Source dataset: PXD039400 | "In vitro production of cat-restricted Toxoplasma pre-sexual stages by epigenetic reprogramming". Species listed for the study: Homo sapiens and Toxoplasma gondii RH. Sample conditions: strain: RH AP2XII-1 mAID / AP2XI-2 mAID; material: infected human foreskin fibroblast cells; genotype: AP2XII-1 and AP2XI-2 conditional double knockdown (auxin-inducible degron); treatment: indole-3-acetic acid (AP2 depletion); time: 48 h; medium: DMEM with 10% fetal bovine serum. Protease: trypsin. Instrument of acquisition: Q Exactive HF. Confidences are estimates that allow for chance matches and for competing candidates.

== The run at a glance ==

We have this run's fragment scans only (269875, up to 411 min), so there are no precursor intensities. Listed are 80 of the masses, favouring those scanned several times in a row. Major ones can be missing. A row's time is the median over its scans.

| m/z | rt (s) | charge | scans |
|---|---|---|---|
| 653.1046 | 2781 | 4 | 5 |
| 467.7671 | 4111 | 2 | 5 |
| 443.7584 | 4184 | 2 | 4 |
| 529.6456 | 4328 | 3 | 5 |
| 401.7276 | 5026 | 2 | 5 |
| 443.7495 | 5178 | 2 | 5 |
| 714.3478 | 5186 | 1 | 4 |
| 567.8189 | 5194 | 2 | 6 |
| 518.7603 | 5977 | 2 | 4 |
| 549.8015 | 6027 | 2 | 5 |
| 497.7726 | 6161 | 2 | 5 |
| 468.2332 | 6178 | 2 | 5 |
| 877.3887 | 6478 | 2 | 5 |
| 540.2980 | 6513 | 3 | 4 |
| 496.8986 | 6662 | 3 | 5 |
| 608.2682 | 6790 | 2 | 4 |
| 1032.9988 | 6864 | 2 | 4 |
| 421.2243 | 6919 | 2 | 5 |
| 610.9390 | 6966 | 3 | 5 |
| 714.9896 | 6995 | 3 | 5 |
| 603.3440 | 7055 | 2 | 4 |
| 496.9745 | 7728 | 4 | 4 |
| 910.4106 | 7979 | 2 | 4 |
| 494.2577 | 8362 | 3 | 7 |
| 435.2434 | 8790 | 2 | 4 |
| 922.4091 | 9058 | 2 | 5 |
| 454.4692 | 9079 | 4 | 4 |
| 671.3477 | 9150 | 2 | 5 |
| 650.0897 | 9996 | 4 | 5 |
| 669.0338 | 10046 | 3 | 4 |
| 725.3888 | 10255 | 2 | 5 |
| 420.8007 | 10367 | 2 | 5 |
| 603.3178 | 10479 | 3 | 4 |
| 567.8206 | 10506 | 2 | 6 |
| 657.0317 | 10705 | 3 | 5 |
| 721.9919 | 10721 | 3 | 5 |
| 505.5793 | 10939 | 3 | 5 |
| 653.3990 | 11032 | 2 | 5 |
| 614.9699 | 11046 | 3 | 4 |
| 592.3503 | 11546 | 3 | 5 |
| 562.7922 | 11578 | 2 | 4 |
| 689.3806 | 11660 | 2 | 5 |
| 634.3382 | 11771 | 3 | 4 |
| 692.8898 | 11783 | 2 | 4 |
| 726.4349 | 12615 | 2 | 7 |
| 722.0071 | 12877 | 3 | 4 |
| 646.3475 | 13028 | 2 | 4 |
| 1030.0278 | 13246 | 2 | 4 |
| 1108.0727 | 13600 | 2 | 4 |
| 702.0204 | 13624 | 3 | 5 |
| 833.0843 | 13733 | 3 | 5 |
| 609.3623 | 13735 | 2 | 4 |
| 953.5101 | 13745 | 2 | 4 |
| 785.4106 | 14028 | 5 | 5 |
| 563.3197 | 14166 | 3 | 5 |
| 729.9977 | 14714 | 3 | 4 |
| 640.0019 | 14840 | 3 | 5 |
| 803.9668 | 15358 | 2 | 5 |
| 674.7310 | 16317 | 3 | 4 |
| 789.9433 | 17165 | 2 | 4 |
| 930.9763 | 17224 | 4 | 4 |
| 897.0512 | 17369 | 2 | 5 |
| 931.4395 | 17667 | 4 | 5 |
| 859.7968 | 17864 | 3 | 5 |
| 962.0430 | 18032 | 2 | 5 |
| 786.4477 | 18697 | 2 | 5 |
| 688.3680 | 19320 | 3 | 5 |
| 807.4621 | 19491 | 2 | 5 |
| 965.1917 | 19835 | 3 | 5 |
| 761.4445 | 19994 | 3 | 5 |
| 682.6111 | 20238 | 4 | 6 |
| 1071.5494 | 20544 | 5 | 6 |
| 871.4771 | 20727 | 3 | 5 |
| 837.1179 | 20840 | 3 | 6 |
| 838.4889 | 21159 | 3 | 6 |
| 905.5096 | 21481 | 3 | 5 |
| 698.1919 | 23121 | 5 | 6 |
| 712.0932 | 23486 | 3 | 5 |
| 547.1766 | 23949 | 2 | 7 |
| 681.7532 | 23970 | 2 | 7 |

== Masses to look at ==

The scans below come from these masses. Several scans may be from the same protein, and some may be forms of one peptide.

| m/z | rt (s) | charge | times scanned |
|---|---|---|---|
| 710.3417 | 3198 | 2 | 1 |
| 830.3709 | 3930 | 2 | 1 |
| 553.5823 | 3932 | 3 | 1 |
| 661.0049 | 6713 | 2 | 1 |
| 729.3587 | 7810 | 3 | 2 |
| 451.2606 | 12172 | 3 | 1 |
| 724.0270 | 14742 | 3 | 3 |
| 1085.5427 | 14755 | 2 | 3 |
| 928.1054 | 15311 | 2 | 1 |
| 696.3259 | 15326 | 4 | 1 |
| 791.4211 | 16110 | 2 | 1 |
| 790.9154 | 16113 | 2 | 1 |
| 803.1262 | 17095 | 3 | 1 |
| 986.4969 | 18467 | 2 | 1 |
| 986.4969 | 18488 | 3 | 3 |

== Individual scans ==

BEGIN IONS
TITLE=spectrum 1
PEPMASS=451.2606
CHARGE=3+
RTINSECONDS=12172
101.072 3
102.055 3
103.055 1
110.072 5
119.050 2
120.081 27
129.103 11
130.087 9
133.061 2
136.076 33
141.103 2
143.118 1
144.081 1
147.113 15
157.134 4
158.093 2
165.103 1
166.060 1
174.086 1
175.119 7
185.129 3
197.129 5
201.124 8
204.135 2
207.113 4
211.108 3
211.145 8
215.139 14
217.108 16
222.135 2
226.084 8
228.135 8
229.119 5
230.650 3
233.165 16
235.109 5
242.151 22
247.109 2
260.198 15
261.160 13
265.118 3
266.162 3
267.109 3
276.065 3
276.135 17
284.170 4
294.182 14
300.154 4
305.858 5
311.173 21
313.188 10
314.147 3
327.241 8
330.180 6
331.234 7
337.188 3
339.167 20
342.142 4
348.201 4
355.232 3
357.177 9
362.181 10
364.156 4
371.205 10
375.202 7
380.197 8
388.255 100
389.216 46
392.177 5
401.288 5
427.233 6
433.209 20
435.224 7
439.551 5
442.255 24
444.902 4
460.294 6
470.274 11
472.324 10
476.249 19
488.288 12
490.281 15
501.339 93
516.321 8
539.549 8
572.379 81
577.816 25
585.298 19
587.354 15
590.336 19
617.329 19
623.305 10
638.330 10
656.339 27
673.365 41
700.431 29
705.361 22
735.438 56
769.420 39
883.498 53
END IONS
Assignments: 147.113 y1 +K, 260.198 y2 +I, 331.234 y3 +A, 388.255 y4 +G, 501.339 y5 +L, 572.379 y6 +A, 735.438 y7 +Y, 261.160 b2 +LF, 389.216 b3 +Q, 488.288 b4 +V, 617.329 b5 +E, 129.103 y1-H2O, 130.087 y1-NH3, 371.205 b3-H2O, 470.274 b4-H2O, 233.165 a2, 460.294 a4, 157.134 internal-AL-CO, 185.129 internal-AL, 201.124 internal-VE-CO, 207.113 internal-YA-CO, 211.108 internal-VE-H2O, 228.135 internal-QV, 229.119 internal-VE, 235.109 internal-YA, 242.151 internal-ALG, 276.135 internal-FQ, 313.188 internal-ALGA, 339.167 internal-QVE-H2O, 355.232 internal-LGAI, 357.177 internal-QVE, 375.202 internal-FQV, 101.072 imm. Q, 102.055 imm. E, 120.081 imm. F, 136.076 imm. Y
Top hit: LFQVEYALGAIK
Probability: 99%
Source protein: Proteasome subunit alpha type (BN1205_002250, B9PR77, Toxoplasma gondii)

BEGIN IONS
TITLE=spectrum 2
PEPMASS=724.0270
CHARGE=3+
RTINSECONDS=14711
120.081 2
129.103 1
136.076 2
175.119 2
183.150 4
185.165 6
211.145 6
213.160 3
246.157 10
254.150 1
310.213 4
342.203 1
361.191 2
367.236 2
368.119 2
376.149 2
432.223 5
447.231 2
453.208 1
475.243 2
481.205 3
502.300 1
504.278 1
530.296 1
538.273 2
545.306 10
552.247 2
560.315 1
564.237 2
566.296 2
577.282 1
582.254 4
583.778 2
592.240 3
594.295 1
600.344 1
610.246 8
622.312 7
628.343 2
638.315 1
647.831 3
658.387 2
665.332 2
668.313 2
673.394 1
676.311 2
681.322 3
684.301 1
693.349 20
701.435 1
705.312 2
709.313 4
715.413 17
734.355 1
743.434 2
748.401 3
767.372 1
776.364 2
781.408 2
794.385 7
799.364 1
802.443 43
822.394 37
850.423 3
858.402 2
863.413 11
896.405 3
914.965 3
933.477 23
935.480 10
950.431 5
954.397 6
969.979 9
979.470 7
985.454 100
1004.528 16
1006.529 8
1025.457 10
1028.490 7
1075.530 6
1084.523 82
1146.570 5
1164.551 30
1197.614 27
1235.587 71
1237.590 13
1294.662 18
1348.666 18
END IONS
Assignments: 175.119 y1 +R, 246.157 y2 +A, 432.223 y4 +AD, 545.306 y5 +I, 658.387 y6 +L, 715.413 y7 +G, 802.443 y8 +S, 933.477 y9 +M, 1004.528 y10 +A, 1164.551 y11 +C(cam), 1235.587 y12 +A, 1348.666 y13 +I, 858.402 y16++ +DDH, 979.470 y18++ +EI, 213.160 b2 +IV, 342.203 b3 +E, 822.394 b7, 935.480 b8 +I, 1006.529 b9 +A, 583.778 b10++ +C(cam), 1237.590 b11 +A, 734.355 y14-H2O++, 185.165 a2, 368.119 internal-DDH, 481.205 internal-IDDH
Top hit: IVEIDDHIAC(cam)AMSGLIADAR
Probability: 99%
Source protein: Proteasome subunit alpha type (BN1205_002250, B9PR77, Toxoplasma gondii)

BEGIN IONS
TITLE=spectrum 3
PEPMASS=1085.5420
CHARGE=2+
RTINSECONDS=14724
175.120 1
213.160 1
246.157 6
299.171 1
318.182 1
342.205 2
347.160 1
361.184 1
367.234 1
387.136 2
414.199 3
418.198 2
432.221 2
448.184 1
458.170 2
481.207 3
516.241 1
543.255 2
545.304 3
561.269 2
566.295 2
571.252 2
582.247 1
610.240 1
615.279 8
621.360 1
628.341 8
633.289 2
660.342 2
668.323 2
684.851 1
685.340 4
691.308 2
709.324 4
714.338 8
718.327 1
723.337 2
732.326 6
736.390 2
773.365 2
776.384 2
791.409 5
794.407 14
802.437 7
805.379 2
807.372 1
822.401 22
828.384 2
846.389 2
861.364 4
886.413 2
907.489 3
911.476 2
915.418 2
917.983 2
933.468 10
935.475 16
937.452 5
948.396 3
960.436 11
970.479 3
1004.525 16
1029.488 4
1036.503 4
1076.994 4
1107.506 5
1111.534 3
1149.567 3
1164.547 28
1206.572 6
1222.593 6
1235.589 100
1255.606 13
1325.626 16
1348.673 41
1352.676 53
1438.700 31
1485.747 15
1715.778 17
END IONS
The same neutral mass as scan 2, in a different charge state and at about the same time. The peaks in common include that scan's y2, y4, y5, y8, y10, y11, y12 and y13.
Assignments: 175.120 y1 +R, 246.157 y2 +A, 361.184 y3 +D, 432.221 y4 +A, 545.304 y5 +I, 802.437 y8 +SGL, 1004.525 y10 +AM, 1164.547 y11 +C(cam), 1235.589 y12 +A, 1348.673 y13 +I, 1485.747 y14 +H, 1715.778 y16 +DD, 213.160 b2 +IV, 342.205 b3 +E, 685.340 b6 +IDD, 822.401 b7 +H, 935.475 b8 +I, 794.407 a7, 907.489 a8, 481.207 internal-IDDH
Top hit: IVEIDDHIAC(cam)AMSGLIADAR
Probability: 99%
Source protein: Proteasome subunit alpha type (BN1205_002250, B9PR77, Toxoplasma gondii)
Probable co-eluting peptide: NALDFVASPPSTSFDEVFVK, charge 2, m/z 1085.54; its peaks: 299.171 b3, 414.199 b4, 561.269 b5, 621.360 y5, 736.390 y6, 1352.676 y12

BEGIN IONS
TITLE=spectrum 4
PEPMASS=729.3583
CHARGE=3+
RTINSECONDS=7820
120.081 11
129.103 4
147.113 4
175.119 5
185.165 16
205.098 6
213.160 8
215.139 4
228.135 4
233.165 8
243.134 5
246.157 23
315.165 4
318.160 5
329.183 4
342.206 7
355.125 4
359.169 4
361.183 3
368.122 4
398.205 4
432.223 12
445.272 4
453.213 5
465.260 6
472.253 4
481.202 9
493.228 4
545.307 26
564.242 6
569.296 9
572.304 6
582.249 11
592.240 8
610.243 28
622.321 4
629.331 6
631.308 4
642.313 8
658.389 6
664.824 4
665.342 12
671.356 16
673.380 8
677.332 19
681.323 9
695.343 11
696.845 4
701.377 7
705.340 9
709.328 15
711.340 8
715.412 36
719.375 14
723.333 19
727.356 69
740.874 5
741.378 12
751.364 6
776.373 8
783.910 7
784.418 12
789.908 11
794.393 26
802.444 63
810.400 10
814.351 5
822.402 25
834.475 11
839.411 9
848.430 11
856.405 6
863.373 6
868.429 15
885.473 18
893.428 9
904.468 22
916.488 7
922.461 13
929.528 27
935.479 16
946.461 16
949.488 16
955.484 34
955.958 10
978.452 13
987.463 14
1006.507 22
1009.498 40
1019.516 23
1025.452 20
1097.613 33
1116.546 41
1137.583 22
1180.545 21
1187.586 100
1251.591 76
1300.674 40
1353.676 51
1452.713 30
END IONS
Against scan 3, this peptide measures about 15.98 Da heavier. Recurring here: scan 3's b7, b8, y1, y2, y3, y4, y5 and y8. Shifted by that mass: scan 3's y11 to 1180.545, y12 to 1251.591.
Assignments: 175.119 y1 +R, 246.157 y2 +A, 361.183 y3 +D, 432.223 y4 +A, 545.307 y5 +I, 658.389 y6 +L, 715.412 y7 +G, 802.444 y8 +S, 949.488 y9 +M(ox), 1180.545 y11 +C(cam)A, 1251.591 y12 +A, 751.364 y14++ +HI, 987.463 y18++, 213.160 b2 +IV, 342.206 b3 +E, 822.402 b7, 935.479 b8 +I, 1006.507 b9 +A, 1116.546 y11-CH4SO, 1187.586 y12-CH4SO, 1300.674 y13-CH4SO, 978.452 y18-H2O++, 185.165 a2, 368.122 internal-DDH, 481.202 internal-IDDH
Top hit: IVEIDDHIAC(cam)AM(ox)SGLIADAR
Probability: 99%
Source protein: Proteasome subunit alpha type (BN1205_002250, B9PR77, Toxoplasma gondii)

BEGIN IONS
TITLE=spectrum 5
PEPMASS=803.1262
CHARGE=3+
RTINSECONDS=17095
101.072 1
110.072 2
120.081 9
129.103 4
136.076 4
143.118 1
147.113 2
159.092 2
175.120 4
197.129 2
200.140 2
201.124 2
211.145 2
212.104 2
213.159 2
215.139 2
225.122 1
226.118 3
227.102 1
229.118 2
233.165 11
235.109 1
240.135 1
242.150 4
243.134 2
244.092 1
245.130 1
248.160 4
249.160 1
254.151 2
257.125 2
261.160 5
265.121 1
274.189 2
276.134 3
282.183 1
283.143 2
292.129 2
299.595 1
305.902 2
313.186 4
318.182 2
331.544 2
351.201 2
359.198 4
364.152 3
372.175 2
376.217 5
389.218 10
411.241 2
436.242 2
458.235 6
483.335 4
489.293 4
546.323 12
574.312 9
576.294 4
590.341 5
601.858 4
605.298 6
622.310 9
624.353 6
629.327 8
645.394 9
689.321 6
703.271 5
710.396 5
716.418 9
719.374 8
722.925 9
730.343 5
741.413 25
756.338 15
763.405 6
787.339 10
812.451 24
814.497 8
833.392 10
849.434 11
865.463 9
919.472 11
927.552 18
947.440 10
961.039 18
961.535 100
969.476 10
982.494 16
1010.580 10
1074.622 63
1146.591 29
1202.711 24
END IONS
Relative to scan 1, the neutral mass is about 1055.60 Da heavier. The peaks in common include that scan's b2, b3 and y1.
Assignments: 147.113 y1 +K, 248.160 y2 +T, 376.217 y3 +Q, 546.323 y5 +GI, 645.394 y6 +V, 716.418 y7 +A, 961.535 y10 +GST, 1074.622 y11 +L, 1202.711 y12 +K, 601.858 y12++, 814.497 y17++, 261.160 b2 +LF, 389.218 b3 +Q, 129.103 y1-H2O, 359.198 y3-NH3, 233.165 a2, 201.124 internal-VE-CO, 229.118 internal-VE, 235.109 internal-YA, 242.150 internal-IQ, 276.134 internal-FQ, 313.186 internal-ALGA, 364.152 internal-EYA, 101.072 imm. Q, 120.081 imm. F, 136.076 imm. Y
Top hit: LFQVEYALGAIKLGSTAVGIQTK
Probability: 99%
Source protein: Proteasome subunit alpha type (BN1205_002250, B9PR77, Toxoplasma gondii)

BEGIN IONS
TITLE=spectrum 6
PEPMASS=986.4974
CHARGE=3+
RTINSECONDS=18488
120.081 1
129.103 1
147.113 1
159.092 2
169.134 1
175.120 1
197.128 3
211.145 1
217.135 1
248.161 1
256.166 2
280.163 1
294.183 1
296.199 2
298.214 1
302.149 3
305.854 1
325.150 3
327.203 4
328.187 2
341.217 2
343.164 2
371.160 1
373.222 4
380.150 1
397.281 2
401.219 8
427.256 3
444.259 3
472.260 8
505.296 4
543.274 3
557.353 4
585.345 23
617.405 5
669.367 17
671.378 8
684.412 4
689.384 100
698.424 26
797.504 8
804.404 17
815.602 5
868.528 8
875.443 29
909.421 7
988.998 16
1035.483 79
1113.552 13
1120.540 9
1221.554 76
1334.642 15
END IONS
Assignments: 147.113 y1 +K, 248.161 y2 +T, 505.296 y5 +GTV, 689.384 y7 +PS, 804.404 y8 +D, 875.443 y9 +A, 1035.483 y10 +C(cam), 1221.554 y11 +W, 1334.642 y12 +L, 302.149 b3 +PFG, 401.219 b4 +V, 472.260 b5 +A, 585.345 b6 +L, 698.424 b7 +L, 797.504 b8 +V, 868.528 b9 +A, 129.103 y1-H2O, 671.378 y7-H2O, 217.135 a2, 373.222 a4, 444.259 a5, 298.214 internal-ALL, 327.203 internal-VAGV, 341.217 internal-GVAL, 343.164 internal-AGVD, 397.281 internal-VALL, 543.274 internal-PSGTVT, 120.081 imm. F, 159.092 imm. W
Top hit: PFGVALLVAGVDDQGPSLWC(cam)ADPSGTVTK
Probability: 99%
Source protein: Proteasome subunit alpha type (BN1205_002250, B9PR77, Toxoplasma gondii)

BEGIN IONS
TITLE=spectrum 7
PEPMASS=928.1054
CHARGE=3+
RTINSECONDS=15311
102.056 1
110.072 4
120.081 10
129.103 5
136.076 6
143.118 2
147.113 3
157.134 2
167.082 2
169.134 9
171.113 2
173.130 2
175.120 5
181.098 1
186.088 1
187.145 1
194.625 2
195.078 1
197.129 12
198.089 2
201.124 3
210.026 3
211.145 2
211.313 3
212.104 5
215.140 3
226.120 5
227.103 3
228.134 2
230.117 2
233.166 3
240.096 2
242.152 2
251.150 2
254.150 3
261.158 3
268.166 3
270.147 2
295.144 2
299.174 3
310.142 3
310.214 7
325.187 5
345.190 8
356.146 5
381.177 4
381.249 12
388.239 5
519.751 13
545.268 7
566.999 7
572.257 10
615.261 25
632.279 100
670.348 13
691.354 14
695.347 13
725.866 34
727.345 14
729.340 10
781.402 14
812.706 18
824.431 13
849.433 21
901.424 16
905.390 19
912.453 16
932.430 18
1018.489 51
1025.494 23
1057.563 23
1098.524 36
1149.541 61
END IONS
Assignments: 175.120 y1 +R, 388.239 y3 +GR, 194.625 y3++, 345.190 y6++ +VSD, 519.751 y9++ +FSD, 725.866 y13++, 1149.541 y21++, 572.257 b5, 110.072 imm. H, 120.081 imm. F
Top hit: M(ox)SIHSC(cam)IDSVADLALDFSDVSDGRR
Probability: 90%
Source protein: Proteasome subunit alpha type (BN1205_002250, B9PR77, Toxoplasma gondii)

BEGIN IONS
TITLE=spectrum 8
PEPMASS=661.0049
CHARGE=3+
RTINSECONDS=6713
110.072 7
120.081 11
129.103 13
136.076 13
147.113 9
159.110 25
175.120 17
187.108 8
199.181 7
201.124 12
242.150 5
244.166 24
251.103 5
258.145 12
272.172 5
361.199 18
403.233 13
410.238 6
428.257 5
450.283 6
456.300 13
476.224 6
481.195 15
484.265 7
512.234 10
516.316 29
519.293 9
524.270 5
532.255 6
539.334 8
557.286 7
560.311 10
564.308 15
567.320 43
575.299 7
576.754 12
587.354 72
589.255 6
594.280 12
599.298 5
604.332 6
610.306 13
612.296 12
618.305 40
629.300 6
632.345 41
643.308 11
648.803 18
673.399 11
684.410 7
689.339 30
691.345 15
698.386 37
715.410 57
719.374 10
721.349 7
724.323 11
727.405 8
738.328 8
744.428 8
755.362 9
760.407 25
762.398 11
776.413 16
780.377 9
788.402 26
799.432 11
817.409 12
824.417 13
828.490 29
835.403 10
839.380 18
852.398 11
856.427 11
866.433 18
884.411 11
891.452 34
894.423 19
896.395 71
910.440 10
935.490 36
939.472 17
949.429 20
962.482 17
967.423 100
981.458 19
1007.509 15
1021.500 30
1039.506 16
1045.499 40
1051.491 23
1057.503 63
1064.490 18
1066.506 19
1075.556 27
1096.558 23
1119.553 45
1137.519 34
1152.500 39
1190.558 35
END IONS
Assignments: 175.120 y1 +R, 403.233 y3 +ID, 516.316 y4 +L, 587.354 y5 +A, 715.410 y6 +Q, 828.490 y7 +L, 557.286 b4, 512.234 b8++, 1152.500 b9 +E, 576.754 b9++, 698.386 y6-NH3, 780.377 b13-H2O++, 110.072 imm. H, 136.076 imm. Y
Top hit: KYHQYSSEELQALIDR via the M+1 peak
Probability: 99%
Source protein: Proteasome subunit alpha type (BN1205_002250, B9PR77, Toxoplasma gondii)

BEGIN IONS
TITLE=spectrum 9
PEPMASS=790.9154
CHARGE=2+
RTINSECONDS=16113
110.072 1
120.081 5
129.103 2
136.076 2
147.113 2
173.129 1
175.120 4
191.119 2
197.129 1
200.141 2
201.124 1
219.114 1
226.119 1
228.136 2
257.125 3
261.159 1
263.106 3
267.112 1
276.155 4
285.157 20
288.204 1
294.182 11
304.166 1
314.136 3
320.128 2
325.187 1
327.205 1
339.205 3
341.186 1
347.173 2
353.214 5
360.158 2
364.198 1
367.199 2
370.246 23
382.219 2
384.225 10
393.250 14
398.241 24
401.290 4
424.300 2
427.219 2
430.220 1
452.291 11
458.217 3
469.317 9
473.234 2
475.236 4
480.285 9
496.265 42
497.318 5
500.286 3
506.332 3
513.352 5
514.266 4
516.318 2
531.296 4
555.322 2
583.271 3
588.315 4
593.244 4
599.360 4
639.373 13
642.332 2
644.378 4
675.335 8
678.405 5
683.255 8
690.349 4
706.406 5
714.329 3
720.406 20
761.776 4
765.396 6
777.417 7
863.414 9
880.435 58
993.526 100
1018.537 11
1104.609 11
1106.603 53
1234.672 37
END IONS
Assignments: 175.120 y1 +R, 288.204 y2 +L, 401.290 y3 +I, 516.318 y4 +D, 720.406 y6 +GF, 880.435 y7 +C(cam), 993.526 y8 +I, 1106.603 y9 +I, 1234.672 y10 +Q, 219.114 b2 +AF, 347.173 b3 +Q, 475.236 b4 +Q, 588.315 b5 +I, 863.414 y7-NH3, 191.119 a2, 257.125 internal-QQ, 263.106 internal-FD, 320.128 internal-GFD, 120.081 imm. F
Top hit: AFQQIIC(cam)GFDILR
Probability: 99%
Source protein: diphosphoinositol-pentakisphosphate 1-kinase (TGVEG_304650, V4ZDE5, Toxoplasma gondii)

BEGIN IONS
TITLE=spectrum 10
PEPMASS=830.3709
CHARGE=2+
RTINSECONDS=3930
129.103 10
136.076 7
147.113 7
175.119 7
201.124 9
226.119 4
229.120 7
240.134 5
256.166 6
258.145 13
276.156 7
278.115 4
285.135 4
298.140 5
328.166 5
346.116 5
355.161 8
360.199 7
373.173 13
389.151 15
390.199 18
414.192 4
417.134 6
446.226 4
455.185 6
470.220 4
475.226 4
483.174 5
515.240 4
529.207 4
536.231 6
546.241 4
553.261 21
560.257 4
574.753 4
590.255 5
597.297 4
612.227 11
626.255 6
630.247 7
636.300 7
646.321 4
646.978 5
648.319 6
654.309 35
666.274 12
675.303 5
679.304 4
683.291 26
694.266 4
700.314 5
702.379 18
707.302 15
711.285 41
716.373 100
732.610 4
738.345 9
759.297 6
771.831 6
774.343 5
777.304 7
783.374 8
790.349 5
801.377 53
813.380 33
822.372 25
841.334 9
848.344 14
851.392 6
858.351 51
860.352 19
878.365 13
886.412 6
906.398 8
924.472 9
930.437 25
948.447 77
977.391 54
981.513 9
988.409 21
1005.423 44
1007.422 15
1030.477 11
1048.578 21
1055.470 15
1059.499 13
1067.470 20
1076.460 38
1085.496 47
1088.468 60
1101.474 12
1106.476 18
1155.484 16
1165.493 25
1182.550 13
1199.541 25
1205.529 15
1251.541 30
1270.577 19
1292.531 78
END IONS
Assignments: 147.113 y1 +K, 276.156 y2 +E, 390.199 y3 +N, 553.261 y4 +Y, 654.309 y5 +T, 801.377 y6 +F, 948.447 y7 +F, 1085.496 y8 +H, 1199.541 y9 +N, 1270.577 y10 +A, 229.120 b2 +VE, 389.151 b3 +C(cam), 711.285 b6 +ANH, 858.351 b7 +F, 1005.423 b8 +F, 1106.476 b9 +T, 129.103 y1-H2O, 258.145 y2-H2O, 373.173 y3-NH3, 536.231 y4-NH3, 636.300 y5-H2O, 783.374 y6-H2O, 930.437 y7-H2O, 707.302 y11-NH3++, 771.831 y12-NH3++, 694.266 b6-NH3, 841.334 b7-NH3, 988.409 b8-NH3, 1088.468 b9-H2O, 1251.541 b10-H2O, 626.255 b10-H2O++, 683.291 b11-H2O++, 201.124 a2, 278.115 internal-YN, 285.135 internal-HF, 346.116 internal-C(cam)AN, 483.174 internal-C(cam)ANH, 136.076 imm. Y
Top hit: VEC(cam)ANHFFTYNEK via the M+1 peak
Probability: 99%
Source protein: Proteasome subunit alpha type (BN1205_002250, B9PR77, Toxoplasma gondii)

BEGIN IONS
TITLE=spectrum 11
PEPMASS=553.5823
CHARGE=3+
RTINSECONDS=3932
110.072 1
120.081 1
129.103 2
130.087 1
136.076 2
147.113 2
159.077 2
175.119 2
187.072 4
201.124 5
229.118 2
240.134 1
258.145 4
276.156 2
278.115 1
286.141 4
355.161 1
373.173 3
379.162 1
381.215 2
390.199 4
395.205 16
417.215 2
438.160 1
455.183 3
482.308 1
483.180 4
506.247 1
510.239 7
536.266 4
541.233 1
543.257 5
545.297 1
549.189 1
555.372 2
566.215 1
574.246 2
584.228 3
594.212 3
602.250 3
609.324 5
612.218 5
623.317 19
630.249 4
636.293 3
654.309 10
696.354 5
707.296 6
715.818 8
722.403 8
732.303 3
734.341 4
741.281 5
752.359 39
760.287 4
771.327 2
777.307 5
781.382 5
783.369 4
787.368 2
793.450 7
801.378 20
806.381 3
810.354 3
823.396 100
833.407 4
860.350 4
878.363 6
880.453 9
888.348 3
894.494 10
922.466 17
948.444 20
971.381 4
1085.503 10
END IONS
Assignments: 147.113 y1 +K, 276.156 y2 +E, 390.199 y3 +N, 654.309 y5 +TY, 801.378 y6 +F, 948.444 y7 +F, 1085.503 y8 +H, 543.257 y8++, 715.818 y11++ +C(cam)AN, 229.118 b2 +VE, 129.103 y1-H2O, 130.087 y1-NH3, 258.145 y2-H2O, 373.173 y3-NH3, 636.293 y5-H2O, 783.369 y6-H2O, 707.296 y11-NH3++, 771.327 y12-H2O++, 201.124 a2, 379.162 internal-TYN, 483.180 internal-C(cam)ANH, 110.072 imm. H, 120.081 imm. F, 136.076 imm. Y
Top hit: VEC(cam)ANHFFTYNEK
Probability: 99%
Source protein: Proteasome subunit alpha type (BN1205_002250, B9PR77, Toxoplasma gondii)
Probable co-eluting peptide: NPTALVEAYK, charge 2, m/z 553.30; its peaks: 381.215 y3, 609.324 y5, 793.450 y7, 894.494 y8

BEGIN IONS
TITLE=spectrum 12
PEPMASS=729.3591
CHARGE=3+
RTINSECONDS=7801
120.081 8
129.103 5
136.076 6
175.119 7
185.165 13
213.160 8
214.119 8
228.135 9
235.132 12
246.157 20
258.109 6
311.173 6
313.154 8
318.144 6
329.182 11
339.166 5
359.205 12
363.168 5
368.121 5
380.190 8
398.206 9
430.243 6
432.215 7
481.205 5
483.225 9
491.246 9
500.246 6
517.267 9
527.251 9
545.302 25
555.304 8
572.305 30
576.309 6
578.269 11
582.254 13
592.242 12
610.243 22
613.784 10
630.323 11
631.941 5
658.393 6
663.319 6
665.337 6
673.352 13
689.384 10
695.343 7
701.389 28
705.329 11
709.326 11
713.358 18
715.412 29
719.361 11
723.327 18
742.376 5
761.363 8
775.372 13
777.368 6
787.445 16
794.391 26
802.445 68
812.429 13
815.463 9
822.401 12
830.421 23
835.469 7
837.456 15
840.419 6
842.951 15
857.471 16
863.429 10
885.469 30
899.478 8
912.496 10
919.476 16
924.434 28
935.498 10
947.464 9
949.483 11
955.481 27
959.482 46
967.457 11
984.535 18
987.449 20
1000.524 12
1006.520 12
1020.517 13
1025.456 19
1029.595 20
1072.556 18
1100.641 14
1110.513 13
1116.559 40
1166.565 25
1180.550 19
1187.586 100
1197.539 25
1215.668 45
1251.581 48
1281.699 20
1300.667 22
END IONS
Same precursor as scan 4 and at about the same time. The peaks in common include that scan's y5, y6, y7, y8, y9, y11, y12 and y18++.
Assignments: 175.119 y1 +R, 246.157 y2 +A, 432.215 y4 +AD, 545.302 y5 +I, 658.393 y6 +L, 715.412 y7 +G, 802.445 y8 +S, 949.483 y9 +M(ox), 1020.517 y10 +A, 1180.550 y11 +C(cam), 1251.581 y12 +A, 987.449 y18++, 213.160 b2 +IV, 822.401 b7, 935.498 b8 +I, 1006.520 b9 +A, 1166.565 b10 +C(cam), 1187.586 y12-CH4SO, 1300.667 y13-CH4SO, 185.165 a2, 258.109 internal-ADA, 368.121 internal-DDH, 481.205 internal-IDDH
Top hit: IVEIDDHIAC(cam)AM(ox)SGLIADAR
Probability: 99%
Source protein: Proteasome subunit alpha type (BN1205_002250, B9PR77, Toxoplasma gondii)

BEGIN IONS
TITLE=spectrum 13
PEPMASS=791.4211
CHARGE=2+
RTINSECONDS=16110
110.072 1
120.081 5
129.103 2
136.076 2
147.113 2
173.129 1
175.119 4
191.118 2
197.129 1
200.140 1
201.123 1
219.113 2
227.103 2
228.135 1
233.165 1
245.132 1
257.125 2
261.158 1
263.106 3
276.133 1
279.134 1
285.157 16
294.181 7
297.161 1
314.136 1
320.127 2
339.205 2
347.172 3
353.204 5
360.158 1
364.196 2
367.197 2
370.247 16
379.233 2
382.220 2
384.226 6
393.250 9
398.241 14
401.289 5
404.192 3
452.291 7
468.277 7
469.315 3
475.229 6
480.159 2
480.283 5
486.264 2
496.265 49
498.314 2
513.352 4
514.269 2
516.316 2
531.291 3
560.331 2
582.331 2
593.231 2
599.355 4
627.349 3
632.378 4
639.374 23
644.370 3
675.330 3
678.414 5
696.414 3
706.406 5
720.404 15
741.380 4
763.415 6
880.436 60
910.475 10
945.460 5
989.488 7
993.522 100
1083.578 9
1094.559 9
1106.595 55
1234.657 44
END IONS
Assignments: 175.119 y1 +R, 401.289 y3 +IL, 516.316 y4 +D, 720.404 y6 +GF, 880.436 y7 +C(cam), 993.522 y8 +I, 1106.595 y9 +I, 1234.657 y10 +Q, 219.113 b2 +AF, 347.172 b3 +Q, 475.229 b4 +Q, 191.118 a2, 257.125 internal-QQ, 276.133 internal-FQ, 320.127 internal-GFD, 404.192 internal-FQQ, 480.159 internal-C(cam)GFD, 120.081 imm. F
Top hit: AFQQIIC(cam)GFDILR via the M+1 peak
Probability: 99%
Source protein: diphosphoinositol-pentakisphosphate 1-kinase (TGVEG_304650, V4ZDE5, Toxoplasma gondii)

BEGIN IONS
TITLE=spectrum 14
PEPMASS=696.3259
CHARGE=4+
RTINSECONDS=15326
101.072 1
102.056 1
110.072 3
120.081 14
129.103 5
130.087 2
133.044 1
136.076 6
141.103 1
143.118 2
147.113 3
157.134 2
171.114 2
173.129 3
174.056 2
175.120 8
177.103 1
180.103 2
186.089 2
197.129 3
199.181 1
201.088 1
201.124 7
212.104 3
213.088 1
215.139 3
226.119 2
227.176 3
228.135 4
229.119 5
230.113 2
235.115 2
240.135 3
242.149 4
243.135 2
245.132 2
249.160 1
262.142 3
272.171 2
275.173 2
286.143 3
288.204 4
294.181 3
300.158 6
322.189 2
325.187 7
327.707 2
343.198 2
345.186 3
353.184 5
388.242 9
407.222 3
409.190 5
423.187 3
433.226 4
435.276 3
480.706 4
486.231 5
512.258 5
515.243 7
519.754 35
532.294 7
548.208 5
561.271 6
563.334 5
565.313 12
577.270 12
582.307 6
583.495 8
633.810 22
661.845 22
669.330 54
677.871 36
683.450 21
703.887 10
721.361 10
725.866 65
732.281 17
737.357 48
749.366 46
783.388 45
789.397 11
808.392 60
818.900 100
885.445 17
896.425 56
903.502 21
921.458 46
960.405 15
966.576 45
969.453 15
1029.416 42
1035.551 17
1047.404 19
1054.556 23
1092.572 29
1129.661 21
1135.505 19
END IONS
The same neutral mass as scan 7, in a different charge state and at about the same time. Shared peaks include scan 7's y1, y3, y6++, y9++ and y13++.
Assignments: 175.120 y1 +R, 388.242 y3 +GR, 130.087 y3+++, 345.186 y6++ +VSD, 519.754 y9++ +FSD, 577.270 y10++ +D, 633.810 y11++ +L, 669.330 y12++ +A, 725.866 y13++ +L, 783.388 y14++ +D, 818.900 y15++ +A, 969.453 y18++ +DSV, 732.281 b6, 423.187 b7++ +I, 960.405 b8 +D, 480.706 b8++, 1047.404 b9 +S, 243.135 y4-H2O++, 1135.505 y10-H2O, 1029.416 b9-H2O, 143.118 internal-VA-CO, 171.114 internal-VA, 173.129 internal-SI-CO, 201.124 internal-SI, 229.119 internal-ID, 286.143 internal-VAD, 300.158 internal-ADL, 110.072 imm. H, 120.081 imm. F, 133.044 imm. C(cam)
Top hit: M(ox)SIHSC(cam)IDSVADLALDFSDVSDGRR
Probability: 99%
Source protein: Proteasome subunit alpha type (BN1205_002250, B9PR77, Toxoplasma gondii)

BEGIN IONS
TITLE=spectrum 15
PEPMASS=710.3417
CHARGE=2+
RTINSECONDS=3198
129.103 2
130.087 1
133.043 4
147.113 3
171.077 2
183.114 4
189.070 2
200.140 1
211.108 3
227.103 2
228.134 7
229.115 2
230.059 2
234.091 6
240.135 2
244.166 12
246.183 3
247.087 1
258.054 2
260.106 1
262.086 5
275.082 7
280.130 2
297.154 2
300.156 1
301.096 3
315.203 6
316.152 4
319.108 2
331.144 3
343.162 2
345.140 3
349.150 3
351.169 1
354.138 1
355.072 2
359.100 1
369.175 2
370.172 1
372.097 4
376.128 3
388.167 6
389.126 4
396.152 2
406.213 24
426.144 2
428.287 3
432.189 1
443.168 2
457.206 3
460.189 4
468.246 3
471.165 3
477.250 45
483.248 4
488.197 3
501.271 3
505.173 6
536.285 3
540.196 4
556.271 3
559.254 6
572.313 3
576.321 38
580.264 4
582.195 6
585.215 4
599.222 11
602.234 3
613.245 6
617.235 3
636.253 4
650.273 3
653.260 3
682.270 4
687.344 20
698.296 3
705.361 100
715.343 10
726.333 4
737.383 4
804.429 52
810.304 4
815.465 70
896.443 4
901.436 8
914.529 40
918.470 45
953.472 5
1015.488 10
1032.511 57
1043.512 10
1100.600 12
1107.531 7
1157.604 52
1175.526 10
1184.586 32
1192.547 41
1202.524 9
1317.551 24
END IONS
Assignments: 147.113 y1 +K, 246.183 y2 +V, 406.213 y3 +C(cam), 477.250 y4 +A, 576.321 y5 +V, 705.361 y6 +E, 804.429 y7 +V, 918.470 y8 +N, 1032.511 y9 +N, 1192.547 y10 +C(cam), 228.134 b2 +LN, 388.167 b3 +C(cam), 129.103 y1-H2O, 130.087 y1-NH3, 687.344 y6-H2O, 1015.488 y9-NH3, 1175.526 y10-NH3, 211.108 b2-NH3, 599.222 b5-NH3, 698.296 b6-NH3, 200.140 a2, 247.087 internal-NC(cam)-CO, 260.106 internal-C(cam)V, 275.082 internal-NC(cam), 300.156 internal-EVA, 331.144 internal-VAC(cam), 343.162 internal-NVE, 389.126 internal-NC(cam)N, 457.206 internal-NNVE, 460.189 internal-EVAC(cam), 133.043 imm. C(cam)
Top hit: LNC(cam)NNVEVAC(cam)VK
Probability: 99%
Source protein: Proteasome subunit alpha type (BN1205_002250, B9PR77, Toxoplasma gondii)

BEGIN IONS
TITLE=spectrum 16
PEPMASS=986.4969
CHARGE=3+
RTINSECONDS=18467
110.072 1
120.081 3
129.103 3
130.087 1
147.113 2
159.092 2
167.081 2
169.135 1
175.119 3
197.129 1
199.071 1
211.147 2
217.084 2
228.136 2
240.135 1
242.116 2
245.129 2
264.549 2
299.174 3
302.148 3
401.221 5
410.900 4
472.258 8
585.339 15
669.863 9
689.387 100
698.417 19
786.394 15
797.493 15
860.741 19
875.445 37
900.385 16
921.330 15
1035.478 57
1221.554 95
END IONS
Same precursor as scan 6 and at about the same time. Recurring here: scan 6's b6, b7, b8, y1, y7, y9, y10 and y11.
Assignments: 147.113 y1 +K, 689.387 y7, 875.445 y9 +AD, 1035.478 y10 +C(cam), 1221.554 y11 +W, 245.129 b2 +PF, 302.148 b3 +G, 401.221 b4 +V, 472.258 b5 +A, 585.339 b6 +L, 698.417 b7 +L, 797.493 b8 +V, 129.103 y1-H2O, 130.087 y1-NH3, 786.394 y8-H2O, 228.136 internal-GVA, 242.116 internal-GPS, 120.081 imm. F, 159.092 imm. W
Top hit: PFGVALLVAGVDDQGPSLWC(cam)ADPSGTVTK
Probability: 90%
Source protein: Proteasome subunit alpha type (BN1205_002250, B9PR77, Toxoplasma gondii)

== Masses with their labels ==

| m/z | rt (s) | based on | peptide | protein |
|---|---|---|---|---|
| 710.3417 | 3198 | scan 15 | LNC(cam)NNVEVAC(cam)VK | Proteasome subunit alpha type (B9PR77) |
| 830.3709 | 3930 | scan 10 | VEC(cam)ANHFFTYNEK via the M+1 peak | Proteasome subunit alpha type (B9PR77) |
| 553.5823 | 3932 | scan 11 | VEC(cam)ANHFFTYNEK | Proteasome subunit alpha type (B9PR77) |
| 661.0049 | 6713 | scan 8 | KYHQYSSEELQALIDR via the M+1 peak | Proteasome subunit alpha type (B9PR77) |
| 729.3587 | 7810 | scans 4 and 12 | IVEIDDHIAC(cam)AM(ox)SGLIADAR | Proteasome subunit alpha type (B9PR77) |
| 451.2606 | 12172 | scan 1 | LFQVEYALGAIK | Proteasome subunit alpha type (B9PR77) |
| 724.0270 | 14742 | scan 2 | IVEIDDHIAC(cam)AMSGLIADAR | Proteasome subunit alpha type (B9PR77) |
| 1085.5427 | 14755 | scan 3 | IVEIDDHIAC(cam)AMSGLIADAR | Proteasome subunit alpha type (B9PR77) |
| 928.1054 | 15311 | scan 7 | M(ox)SIHSC(cam)IDSVADLALDFSDVSDGRR | Proteasome subunit alpha type (B9PR77) |
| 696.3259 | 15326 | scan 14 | M(ox)SIHSC(cam)IDSVADLALDFSDVSDGRR | Proteasome subunit alpha type (B9PR77) |
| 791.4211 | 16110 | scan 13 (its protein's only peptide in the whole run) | AFQQIIC(cam)GFDILR via the M+1 peak | diphosphoinositol-pentakisphosphate 1-kinase (V4ZDE5) (rests on one peptide) |
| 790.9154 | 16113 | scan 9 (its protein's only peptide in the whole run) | AFQQIIC(cam)GFDILR | diphosphoinositol-pentakisphosphate 1-kinase (V4ZDE5) (rests on one peptide) |
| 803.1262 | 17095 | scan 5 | LFQVEYALGAIKLGSTAVGIQTK | Proteasome subunit alpha type (B9PR77) |
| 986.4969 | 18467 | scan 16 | PFGVALLVAGVDDQGPSLWC(cam)ADPSGTVTK | Proteasome subunit alpha type (B9PR77) |
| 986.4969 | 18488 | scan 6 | PFGVALLVAGVDDQGPSLWC(cam)ADPSGTVTK | Proteasome subunit alpha type (B9PR77) |

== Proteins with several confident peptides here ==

- Scans 1, 2, 3, 4, 5, 6, 7, 8, 10, 11, 12, 14, 15 and 16: 8 peptides of Proteasome subunit alpha type (BN1205_002250, B9PR77, Toxoplasma gondii). These scans cover residues 21-43, 67-86, 94-131, 138-166, 212-223 and 228-243 of its 258 residues.